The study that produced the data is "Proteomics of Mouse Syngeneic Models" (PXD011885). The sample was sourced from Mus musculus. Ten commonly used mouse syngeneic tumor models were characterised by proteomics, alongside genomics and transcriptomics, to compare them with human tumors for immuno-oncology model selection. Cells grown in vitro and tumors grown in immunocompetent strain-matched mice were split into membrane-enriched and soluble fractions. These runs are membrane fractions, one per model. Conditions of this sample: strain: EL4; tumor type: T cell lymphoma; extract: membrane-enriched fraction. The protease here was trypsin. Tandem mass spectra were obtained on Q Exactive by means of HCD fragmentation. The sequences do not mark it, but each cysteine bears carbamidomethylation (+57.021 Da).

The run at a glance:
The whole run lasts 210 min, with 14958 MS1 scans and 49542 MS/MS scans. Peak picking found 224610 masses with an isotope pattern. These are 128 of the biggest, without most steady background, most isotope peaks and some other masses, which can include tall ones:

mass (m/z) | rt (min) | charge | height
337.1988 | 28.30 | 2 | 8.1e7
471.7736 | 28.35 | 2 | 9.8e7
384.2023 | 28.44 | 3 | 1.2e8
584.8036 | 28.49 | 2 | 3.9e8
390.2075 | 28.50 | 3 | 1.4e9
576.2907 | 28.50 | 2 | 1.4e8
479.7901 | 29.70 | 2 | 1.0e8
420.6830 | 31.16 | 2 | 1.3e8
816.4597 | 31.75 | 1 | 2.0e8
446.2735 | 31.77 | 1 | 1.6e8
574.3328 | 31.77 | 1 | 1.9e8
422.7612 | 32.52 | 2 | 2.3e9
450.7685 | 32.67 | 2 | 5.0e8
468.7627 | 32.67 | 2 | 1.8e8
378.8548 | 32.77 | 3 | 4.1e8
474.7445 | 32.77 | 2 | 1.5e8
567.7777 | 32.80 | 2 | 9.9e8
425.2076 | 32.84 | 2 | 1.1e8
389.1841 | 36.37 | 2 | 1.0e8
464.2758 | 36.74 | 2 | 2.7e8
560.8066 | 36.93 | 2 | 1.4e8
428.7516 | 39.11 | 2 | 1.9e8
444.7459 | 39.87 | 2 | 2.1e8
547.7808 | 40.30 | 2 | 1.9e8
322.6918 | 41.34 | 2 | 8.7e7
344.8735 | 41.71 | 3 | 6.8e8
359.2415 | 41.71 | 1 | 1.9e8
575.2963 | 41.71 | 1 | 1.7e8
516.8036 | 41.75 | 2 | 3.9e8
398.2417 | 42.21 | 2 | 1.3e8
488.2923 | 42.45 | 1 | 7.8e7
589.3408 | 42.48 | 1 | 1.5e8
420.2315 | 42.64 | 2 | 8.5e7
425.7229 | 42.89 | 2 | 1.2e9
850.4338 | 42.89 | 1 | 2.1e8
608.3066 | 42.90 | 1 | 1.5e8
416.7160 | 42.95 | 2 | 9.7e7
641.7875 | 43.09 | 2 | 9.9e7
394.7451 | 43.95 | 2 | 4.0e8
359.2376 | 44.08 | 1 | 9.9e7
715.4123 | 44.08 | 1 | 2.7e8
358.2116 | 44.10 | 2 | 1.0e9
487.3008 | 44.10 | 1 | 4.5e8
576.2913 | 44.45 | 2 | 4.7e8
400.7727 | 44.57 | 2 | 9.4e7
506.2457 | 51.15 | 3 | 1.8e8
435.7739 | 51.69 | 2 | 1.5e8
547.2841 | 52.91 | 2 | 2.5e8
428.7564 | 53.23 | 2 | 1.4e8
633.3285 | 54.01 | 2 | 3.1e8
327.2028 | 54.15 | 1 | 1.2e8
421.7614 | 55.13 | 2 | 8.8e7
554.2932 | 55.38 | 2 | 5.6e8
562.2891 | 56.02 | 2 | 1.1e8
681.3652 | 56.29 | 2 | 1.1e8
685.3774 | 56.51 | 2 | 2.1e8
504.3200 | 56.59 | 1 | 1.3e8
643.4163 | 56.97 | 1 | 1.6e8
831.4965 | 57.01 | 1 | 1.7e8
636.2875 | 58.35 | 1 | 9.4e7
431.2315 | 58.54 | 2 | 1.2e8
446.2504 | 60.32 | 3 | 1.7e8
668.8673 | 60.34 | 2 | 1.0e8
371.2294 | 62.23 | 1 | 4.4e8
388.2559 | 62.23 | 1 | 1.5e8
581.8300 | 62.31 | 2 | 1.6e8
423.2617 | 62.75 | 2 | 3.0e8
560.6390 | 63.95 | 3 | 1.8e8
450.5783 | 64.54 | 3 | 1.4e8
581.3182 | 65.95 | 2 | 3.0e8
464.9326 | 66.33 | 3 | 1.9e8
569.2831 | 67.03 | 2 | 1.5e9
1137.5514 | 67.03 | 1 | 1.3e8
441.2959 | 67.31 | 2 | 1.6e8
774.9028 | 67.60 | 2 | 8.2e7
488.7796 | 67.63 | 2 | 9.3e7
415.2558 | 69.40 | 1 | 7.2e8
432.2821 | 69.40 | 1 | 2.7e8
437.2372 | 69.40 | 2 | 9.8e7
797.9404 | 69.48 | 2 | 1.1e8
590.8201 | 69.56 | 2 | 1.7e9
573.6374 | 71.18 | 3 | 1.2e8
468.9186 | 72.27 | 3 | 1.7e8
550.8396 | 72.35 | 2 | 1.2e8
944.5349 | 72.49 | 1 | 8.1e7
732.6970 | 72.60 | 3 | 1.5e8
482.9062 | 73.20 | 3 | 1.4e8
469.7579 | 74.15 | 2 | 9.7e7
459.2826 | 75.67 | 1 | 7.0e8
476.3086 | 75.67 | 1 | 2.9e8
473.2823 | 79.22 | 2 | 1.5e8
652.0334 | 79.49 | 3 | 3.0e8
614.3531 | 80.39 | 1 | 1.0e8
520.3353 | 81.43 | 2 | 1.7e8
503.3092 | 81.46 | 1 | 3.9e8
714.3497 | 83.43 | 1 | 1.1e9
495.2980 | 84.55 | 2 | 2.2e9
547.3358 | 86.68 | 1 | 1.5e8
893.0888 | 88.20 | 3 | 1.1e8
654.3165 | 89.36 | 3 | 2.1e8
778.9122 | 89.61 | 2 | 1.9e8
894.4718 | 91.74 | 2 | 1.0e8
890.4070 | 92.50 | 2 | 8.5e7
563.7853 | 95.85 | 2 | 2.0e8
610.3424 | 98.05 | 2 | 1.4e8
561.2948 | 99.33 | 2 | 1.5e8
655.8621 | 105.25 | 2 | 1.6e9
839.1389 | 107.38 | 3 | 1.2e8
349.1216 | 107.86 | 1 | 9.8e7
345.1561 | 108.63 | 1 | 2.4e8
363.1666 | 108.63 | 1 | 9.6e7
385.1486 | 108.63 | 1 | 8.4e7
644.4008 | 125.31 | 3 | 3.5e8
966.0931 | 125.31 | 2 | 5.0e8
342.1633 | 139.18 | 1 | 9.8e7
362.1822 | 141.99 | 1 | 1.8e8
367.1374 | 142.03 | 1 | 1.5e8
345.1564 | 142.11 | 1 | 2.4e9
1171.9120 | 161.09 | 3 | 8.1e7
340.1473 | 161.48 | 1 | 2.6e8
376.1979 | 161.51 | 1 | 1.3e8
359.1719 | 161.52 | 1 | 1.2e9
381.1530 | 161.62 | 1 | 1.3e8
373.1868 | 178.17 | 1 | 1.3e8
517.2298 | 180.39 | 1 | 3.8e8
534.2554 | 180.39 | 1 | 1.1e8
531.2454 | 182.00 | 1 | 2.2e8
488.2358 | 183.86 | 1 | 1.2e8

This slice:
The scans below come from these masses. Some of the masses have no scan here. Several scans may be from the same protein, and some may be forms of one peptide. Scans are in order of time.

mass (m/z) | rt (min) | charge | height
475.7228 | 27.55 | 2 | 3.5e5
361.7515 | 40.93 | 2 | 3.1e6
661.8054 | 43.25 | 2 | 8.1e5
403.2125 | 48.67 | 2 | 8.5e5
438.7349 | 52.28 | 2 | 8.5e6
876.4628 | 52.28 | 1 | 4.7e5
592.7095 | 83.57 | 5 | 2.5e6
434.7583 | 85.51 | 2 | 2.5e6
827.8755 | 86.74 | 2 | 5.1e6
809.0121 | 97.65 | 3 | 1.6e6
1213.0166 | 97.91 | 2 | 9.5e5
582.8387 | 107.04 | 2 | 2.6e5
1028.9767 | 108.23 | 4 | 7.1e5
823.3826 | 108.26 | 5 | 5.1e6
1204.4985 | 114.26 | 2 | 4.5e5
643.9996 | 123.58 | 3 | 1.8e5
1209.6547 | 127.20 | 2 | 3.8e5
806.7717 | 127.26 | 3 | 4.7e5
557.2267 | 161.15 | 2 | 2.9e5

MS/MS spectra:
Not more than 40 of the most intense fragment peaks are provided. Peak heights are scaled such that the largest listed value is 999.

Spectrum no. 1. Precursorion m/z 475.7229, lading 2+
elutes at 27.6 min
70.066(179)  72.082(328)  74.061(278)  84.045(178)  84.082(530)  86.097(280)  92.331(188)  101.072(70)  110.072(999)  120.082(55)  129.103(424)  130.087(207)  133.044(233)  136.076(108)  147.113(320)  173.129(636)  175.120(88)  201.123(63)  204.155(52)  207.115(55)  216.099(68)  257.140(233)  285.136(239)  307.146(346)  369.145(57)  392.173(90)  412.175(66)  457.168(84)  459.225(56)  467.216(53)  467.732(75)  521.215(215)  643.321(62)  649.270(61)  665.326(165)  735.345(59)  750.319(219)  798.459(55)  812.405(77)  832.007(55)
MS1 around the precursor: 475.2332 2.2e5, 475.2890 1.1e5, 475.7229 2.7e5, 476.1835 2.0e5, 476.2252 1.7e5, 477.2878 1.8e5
Putative IDs:
1) SLTQECGR | secure
Fragment ions: 74.061 immonium T; 84.045 immonium E-18; 86.097 immonium L/I; 101.072 immonium Q; 133.044 immonium C(cam); 173.129 a2; 175.120 y1; 201.123 b2; 392.173 y3; 467.216 precursor-17^2+; 521.215 y4; 649.270 y5; 750.319 y6

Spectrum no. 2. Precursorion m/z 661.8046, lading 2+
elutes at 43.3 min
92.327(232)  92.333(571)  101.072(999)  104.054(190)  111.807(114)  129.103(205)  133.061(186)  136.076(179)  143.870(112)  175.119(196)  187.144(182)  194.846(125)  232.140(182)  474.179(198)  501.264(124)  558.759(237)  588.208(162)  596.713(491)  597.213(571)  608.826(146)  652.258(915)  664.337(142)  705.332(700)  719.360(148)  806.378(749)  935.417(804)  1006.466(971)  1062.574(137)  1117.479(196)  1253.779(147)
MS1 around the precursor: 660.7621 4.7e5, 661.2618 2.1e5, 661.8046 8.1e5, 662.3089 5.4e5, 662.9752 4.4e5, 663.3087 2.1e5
Putative IDs:
1) TSQAETGTWEGR | secure
Fragment ions: 101.072 immonium Q; 175.119 y1; 232.140 y2; 558.759 y10-18^2+; 705.332 y6; 806.378 y7; 935.417 y8; 1006.466 y9; 1117.479 y10-17

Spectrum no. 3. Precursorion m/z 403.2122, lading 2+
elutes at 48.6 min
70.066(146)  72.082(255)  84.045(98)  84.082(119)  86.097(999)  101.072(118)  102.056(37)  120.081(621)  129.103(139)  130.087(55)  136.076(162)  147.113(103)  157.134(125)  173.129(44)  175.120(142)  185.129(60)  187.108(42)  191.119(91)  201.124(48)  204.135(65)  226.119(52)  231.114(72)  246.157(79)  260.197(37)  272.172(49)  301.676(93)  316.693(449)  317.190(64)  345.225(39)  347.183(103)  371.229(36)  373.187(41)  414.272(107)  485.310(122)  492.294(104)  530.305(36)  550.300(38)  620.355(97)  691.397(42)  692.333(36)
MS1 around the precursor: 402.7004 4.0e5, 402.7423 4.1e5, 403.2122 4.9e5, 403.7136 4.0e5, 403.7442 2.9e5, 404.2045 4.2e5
Putative IDs:
1) LDGMELK | uncertain
2) LDEMLGK | outside chance
The fragments do not clearly separate these candidates.
Fragment ions (first sequence): 84.045 immonium E-18; 84.082 immonium K-17; 86.097 immonium L/I; 102.056 immonium E; 129.103 y1-18; 130.087 y1-17; 147.113 y1; 201.124 a2; 260.197 y2; 371.229 y3-18; 692.333 y6

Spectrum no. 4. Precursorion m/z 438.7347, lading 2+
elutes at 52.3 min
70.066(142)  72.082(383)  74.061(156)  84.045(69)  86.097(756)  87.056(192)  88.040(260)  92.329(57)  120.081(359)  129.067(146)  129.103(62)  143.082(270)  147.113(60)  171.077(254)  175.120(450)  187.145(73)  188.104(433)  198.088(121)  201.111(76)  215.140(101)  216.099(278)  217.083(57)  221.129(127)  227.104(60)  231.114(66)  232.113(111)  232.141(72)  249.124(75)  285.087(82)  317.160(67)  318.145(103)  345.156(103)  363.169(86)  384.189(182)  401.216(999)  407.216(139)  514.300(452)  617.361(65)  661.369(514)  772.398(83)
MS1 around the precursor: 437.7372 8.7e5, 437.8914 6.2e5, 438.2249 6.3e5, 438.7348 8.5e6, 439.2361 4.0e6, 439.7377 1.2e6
Putative IDs:
1) NTFIPER | secure
Fragment ions: 70.066 immonium P; 74.061 immonium T; 84.045 immonium E-18; 86.097 immonium L/I; 87.056 a1; 120.081 immonium F; 175.120 y1; 188.104 a2; 198.088 b2-18; 216.099 b2; 221.129 int(TF-28); 227.104 int(PE); 231.114 int(TF-18); 249.124 int(TF); 345.156 b3-18; 363.169 b3; 384.189 y3-17; 401.216 y3; 514.300 y4; 661.369 y5

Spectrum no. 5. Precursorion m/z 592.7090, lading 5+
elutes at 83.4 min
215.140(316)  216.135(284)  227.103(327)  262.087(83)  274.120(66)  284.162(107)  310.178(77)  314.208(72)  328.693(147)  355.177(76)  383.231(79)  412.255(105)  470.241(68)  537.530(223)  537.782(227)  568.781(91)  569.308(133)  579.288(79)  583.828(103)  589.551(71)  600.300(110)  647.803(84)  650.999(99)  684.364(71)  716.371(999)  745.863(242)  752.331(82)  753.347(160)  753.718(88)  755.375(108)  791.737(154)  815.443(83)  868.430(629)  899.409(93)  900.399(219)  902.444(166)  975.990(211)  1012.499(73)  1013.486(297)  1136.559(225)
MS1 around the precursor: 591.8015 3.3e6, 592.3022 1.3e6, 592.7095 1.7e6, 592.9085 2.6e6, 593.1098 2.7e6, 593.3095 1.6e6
Putative IDs:
1) TLVSWPEPVSKPESASKPHGYVLCYK | probable
Fragment ions: 215.140 b2; 216.135 int(SK); 227.103 int(PE); 274.120 int(SW); 284.162 int(PVS); 310.178 y2; 314.208 b3; 383.231 b4-18; 412.255 int(PVSK); 470.241 int(VSWP); 568.781 y9^2+; 569.308 b5-18; 579.288 y15^3+; 600.300 int(PESASK); 650.999 y17^3+; 684.364 b6; 716.371 y19^3+; 755.375 y13^2+; 791.737 y21^3+; 868.430 y15^2+; 902.444 y7; 975.990 y17^2+; 1136.559 y9

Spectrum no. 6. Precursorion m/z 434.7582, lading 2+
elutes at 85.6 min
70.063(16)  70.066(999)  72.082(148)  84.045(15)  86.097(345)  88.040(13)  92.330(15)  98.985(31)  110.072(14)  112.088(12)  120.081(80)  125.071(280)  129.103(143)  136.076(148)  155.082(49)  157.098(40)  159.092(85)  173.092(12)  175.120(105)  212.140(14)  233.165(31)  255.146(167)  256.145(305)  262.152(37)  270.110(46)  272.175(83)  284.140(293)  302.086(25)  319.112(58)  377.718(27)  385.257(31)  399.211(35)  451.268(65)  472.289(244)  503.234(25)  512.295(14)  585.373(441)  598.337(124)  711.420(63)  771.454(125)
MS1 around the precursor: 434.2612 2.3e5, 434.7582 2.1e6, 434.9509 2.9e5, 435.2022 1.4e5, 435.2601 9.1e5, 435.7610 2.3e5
Putative IDs:
1) PWISLPR | probable
Fragment ions: 70.066 immonium P; 86.097 immonium L/I; 112.088 immonium R-17; 159.092 immonium W; 175.120 y1; 255.146 y2-17; 256.145 a2; 272.175 y2; 284.140 b2; 377.718 y6-17^2+; 385.257 y3; 472.289 y4; 585.373 y5; 771.454 y6

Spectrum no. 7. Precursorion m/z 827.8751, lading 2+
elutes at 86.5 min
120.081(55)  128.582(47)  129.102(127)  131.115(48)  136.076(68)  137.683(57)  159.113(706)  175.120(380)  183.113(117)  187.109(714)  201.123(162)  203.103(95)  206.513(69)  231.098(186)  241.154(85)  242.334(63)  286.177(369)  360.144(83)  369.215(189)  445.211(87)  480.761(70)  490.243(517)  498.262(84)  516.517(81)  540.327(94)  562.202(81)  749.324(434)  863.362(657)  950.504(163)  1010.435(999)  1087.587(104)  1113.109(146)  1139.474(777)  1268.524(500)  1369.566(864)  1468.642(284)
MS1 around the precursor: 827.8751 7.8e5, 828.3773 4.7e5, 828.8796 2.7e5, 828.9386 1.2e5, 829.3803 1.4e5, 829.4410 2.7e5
Putative IDs:
1) SVVTEEFNGSDWER | secure
Fragment ions: 120.081 immonium F; 159.113 a2; 175.120 y1; 183.113 int(VT-18); 187.109 b2; 201.123 int(VT); 203.103 int(TE-28); 231.098 int(TE); 286.177 b3; 360.144 int(TEE); 369.215 b4-18; 490.243 y3; 498.262 b5-18; 749.324 y6; 863.362 y7; 1010.435 y8; 1139.474 y9; 1268.524 y10; 1369.566 y11; 1468.642 y12

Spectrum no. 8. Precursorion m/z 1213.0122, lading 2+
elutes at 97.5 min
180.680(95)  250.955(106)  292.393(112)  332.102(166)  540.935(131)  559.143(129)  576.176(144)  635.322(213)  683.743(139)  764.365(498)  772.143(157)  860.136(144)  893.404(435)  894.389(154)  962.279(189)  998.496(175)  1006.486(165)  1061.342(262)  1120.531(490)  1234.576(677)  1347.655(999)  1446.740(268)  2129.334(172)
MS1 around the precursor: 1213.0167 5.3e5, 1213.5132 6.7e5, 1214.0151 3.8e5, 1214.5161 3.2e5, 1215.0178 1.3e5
Putative IDs:
1) CGNEDCENVLNNLEECSQIK | secure
Fragment ions: 332.102 b3; 559.143 b5-17; 576.176 b5; 635.322 y5; 764.365 y6; 893.404 y7; 962.279 b8-17; 1006.486 y8; 1061.342 b9-17; 1120.531 y9; 1234.576 y10; 1347.655 y11; 1446.740 y12

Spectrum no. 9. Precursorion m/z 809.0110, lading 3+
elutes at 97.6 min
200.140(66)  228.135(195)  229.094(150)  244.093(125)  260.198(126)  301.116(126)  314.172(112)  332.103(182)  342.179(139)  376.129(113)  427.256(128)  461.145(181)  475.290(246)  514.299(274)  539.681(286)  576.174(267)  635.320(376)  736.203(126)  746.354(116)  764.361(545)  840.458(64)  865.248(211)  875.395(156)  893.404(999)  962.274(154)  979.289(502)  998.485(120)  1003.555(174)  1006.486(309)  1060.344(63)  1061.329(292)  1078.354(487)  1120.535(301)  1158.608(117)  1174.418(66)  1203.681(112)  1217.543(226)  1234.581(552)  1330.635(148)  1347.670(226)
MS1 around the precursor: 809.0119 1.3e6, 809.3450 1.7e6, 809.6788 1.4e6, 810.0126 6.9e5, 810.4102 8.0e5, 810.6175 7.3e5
Same neutral mass as scan 8, at another charge and at about the same time. The peaks in common include that scan's b5, y5, y6, y7, y8, y9, y10 and y11.
Putative IDs:
1) CGNEDCENVLNNLEECSQIK | secure
Fragment ions: 200.140 int(LN-28); 228.135 int(LN); 229.094 int(NN); 244.093 int(NE); 260.198 y2; 301.116 int(GNE); 332.103 b3; 342.179 int(LNN); 376.129 int(CSQ); 461.145 b4; 475.290 y4; 576.174 b5; 635.320 y5; 736.203 b6; 746.354 y6-18; 764.361 y6; 865.248 b7; 875.395 y7-18; 893.404 y7; 962.274 b8-17; 979.289 b8; 1006.486 y8; 1060.344 b9-18; 1061.329 b9-17; 1078.354 b9; 1120.535 y9; 1174.418 b10-17; 1217.543 y10-17; 1234.581 y10; 1330.635 y11-17; 1347.670 y11

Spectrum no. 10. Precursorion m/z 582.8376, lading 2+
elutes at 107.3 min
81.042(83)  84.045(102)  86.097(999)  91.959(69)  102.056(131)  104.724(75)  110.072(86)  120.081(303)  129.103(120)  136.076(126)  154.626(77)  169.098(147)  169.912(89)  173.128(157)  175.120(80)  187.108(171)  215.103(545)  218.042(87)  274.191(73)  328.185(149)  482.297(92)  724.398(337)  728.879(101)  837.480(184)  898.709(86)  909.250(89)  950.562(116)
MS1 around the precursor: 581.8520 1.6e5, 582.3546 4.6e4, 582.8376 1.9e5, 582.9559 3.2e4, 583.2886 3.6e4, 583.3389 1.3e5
Putative IDs:
1) DVLLTFVTTR | probable
Fragment ions: 86.097 immonium L/I; 120.081 immonium F; 175.120 y1; 187.108 a2; 215.103 b2; 328.185 b3; 724.398 y6; 837.480 y7; 950.562 y8

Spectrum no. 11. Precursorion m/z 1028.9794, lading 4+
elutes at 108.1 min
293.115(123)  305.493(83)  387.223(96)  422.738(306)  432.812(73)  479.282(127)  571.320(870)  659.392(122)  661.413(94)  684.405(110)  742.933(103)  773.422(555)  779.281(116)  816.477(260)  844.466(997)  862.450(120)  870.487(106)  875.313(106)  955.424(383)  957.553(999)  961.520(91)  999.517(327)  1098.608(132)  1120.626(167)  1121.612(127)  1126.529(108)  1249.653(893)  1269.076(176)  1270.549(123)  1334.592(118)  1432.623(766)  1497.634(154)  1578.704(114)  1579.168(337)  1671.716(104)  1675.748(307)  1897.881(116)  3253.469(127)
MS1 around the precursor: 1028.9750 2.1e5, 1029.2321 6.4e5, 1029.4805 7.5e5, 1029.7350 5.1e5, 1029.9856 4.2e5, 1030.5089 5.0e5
Putative IDs:
1) RFEIINAIYEPTEEECEWKPDEEDEVSEELKEK | probable
Fragment ions: 293.115 int(YE); 387.223 b6^2+; 422.738 b7^2+; 479.282 b8^2+; 659.392 b5; 773.422 b6; 816.477 a7; 844.466 b7; 862.450 y7; 955.424 y23^3+; 957.553 b8; 961.520 y8; 1120.626 b9; 1249.653 b10; 1432.623 y23^2+; 1578.704 y13; 1675.748 y14

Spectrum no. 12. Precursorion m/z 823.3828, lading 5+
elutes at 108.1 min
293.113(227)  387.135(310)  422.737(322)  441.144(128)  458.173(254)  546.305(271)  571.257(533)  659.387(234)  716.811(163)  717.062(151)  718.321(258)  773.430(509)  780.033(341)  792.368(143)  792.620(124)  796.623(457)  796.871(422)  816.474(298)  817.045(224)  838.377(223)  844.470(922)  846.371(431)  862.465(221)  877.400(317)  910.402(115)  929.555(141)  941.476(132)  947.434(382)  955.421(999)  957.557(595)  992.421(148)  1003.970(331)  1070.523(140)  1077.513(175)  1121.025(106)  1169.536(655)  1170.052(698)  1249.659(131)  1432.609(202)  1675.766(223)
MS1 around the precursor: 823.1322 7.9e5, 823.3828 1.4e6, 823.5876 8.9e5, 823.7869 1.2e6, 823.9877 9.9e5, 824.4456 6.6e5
The same neutral mass as scan 11, at another charge and at about the same time. Shared peaks include scan 11's b7, b7^2+, b8, b10, y7, y14, y23^2+ and y23^3+.
Putative IDs:
1) RFEIINAIYEPTEEECEWKPDEEDEVSEELKEK | probable
Fragment ions: 293.113 int(YE); 422.737 b7^2+; 546.305 b4; 659.387 b5; 773.430 b6; 816.474 a7; 838.377 y14^2+; 844.470 b7; 846.371 y20^3+; 862.465 y7; 929.555 a8; 955.421 y23^3+; 957.557 b8; 1249.659 b10; 1432.609 y23^2+; 1675.766 y14

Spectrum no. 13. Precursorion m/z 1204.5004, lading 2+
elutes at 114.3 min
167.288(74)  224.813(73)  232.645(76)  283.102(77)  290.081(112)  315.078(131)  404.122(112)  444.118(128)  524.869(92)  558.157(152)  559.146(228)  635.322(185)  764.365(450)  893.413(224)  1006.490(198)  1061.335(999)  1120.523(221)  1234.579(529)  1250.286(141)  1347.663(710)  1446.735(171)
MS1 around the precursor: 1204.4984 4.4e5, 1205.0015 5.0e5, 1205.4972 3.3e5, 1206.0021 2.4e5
Relative to scan 8, the neutral mass is about 17.02 Da lighter. The peaks in common include scan 8's y5, y6, y7, y8, y9, y10, y11 and y12. Moved by the same mass: scan 8's b3 to 315.078, b5 to 559.146.
Putative IDs:
1) CGN[-17.0265]EDCENVLNNLEECSQIK | favoured
Fragment ions: 290.081 int(CE); 315.078 b3; 404.122 int(CEN); 444.118 b4; 559.146 b5; 635.322 y5; 764.365 y6; 893.413 y7; 1006.490 y8; 1061.335 b9; 1120.523 y9; 1234.579 y10; 1347.663 y11; 1446.735 y12

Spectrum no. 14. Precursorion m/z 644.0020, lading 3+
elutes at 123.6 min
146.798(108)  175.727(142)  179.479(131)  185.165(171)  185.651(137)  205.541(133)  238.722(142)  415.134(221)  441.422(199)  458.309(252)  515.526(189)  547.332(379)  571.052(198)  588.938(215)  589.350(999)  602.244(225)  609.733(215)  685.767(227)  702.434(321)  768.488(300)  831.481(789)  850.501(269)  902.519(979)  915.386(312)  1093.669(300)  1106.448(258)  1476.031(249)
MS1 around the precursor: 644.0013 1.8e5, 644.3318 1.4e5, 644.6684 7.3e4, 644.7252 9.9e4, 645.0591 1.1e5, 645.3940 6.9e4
Putative IDs:
1) ASGEEQQGQLAELMALVR | probable
Fragment ions: 458.309 y4; 589.350 y5; 602.244 b6; 702.434 y6; 831.481 y7; 902.519 y8; 915.386 b9

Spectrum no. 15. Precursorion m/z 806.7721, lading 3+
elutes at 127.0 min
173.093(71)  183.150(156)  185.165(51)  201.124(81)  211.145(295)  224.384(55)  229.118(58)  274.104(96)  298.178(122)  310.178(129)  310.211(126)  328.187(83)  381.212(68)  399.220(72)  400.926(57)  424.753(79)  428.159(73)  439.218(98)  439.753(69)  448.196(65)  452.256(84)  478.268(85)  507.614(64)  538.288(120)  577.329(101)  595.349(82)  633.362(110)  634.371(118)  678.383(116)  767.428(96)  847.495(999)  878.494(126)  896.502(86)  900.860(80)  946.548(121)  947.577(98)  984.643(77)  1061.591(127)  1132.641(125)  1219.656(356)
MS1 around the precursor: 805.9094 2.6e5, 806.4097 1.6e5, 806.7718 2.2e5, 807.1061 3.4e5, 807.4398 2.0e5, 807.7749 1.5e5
Putative IDs:
1) ATPLSPTVTLSMSADVPLVVEYK | probable
Fragment ions: 173.093 b2; 183.150 int(PL-28); 201.124 int(LS); 211.145 int(PL); 229.118 int(VE); 274.104 int(SAD); 298.178 int(PLS); 310.178 y2; 310.211 int(VPL); 328.187 int(VVE); 439.218 y3; 452.256 b5-18; 538.288 y4; 595.349 int(PLSPTV); 767.428 b8; 847.495 y7; 946.548 y8; 1061.591 y9; 1132.641 y10; 1219.656 y11

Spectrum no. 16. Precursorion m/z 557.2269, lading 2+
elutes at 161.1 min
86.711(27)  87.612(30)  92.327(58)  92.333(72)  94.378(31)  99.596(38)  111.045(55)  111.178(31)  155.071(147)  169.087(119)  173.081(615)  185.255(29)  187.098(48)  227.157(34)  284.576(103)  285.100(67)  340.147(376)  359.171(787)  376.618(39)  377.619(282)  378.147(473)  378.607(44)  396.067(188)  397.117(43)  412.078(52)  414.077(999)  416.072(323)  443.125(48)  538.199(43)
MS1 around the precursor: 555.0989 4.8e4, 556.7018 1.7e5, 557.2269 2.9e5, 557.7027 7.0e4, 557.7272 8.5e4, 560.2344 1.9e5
Putative IDs: none found

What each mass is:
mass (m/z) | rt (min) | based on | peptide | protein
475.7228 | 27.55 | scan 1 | SLTQECGR | Gimap5
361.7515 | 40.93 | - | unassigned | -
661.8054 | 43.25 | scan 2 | TSQAETGTWEGR | Gimap5 (or a close relative)
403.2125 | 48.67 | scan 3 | LDGMELK (only a guess) | -
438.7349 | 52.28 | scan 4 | NTFIPER | Ptprc
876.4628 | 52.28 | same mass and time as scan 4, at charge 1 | NTFIPER | Ptprc
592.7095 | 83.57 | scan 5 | TLVSWPEPVSKPESASKPHGYVLCYK | Ptprc
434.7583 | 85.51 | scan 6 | PWISLPR | -
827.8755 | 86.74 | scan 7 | SVVTEEFNGSDWER | Cenpv
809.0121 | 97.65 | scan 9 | CGNEDCENVLNNLEECSQIK | Ptprc
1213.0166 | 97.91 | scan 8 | CGNEDCENVLNNLEECSQIK | Ptprc
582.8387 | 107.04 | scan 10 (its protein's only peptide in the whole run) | DVLLTFVTTR | Fam234b (rests on one peptide)
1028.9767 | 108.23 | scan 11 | RFEIINAIYEPTEEECEWKPDEEDEVSEELKEK | Nap1l1
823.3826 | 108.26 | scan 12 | RFEIINAIYEPTEEECEWKPDEEDEVSEELKEK | Nap1l1
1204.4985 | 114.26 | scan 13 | CGN[-17.0265]EDCENVLNNLEECSQIK (uncertain) | Ptprc, if the peptide is right
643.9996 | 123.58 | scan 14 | ASGEEQQGQLAELMALVR | Gimap5 (or a close relative)
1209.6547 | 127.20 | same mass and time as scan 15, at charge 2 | ATPLSPTVTLSMSADVPLVVEYK | Pcna
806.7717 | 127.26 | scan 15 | ATPLSPTVTLSMSADVPLVVEYK | Pcna
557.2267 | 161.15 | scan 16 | unassigned | -

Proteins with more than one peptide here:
- Scans 1, 2 and 14: 3 peptides of GTPase IMAP family member 5 (Gimap5, Q8BWF2). These scans cover residues 64-75, 174-181 and 190-207 of its 308 residues. 2 of the peptides could also come from a close relative.
- Scans 4, 5, 8 and 9: 3 peptides of Receptor-type tyrosine-protein phosphatase C (Ptprc, P06800). These scans cover residues 235-254, 332-338 and 392-417 of its 1293 residues. Scan 13 may belong here too.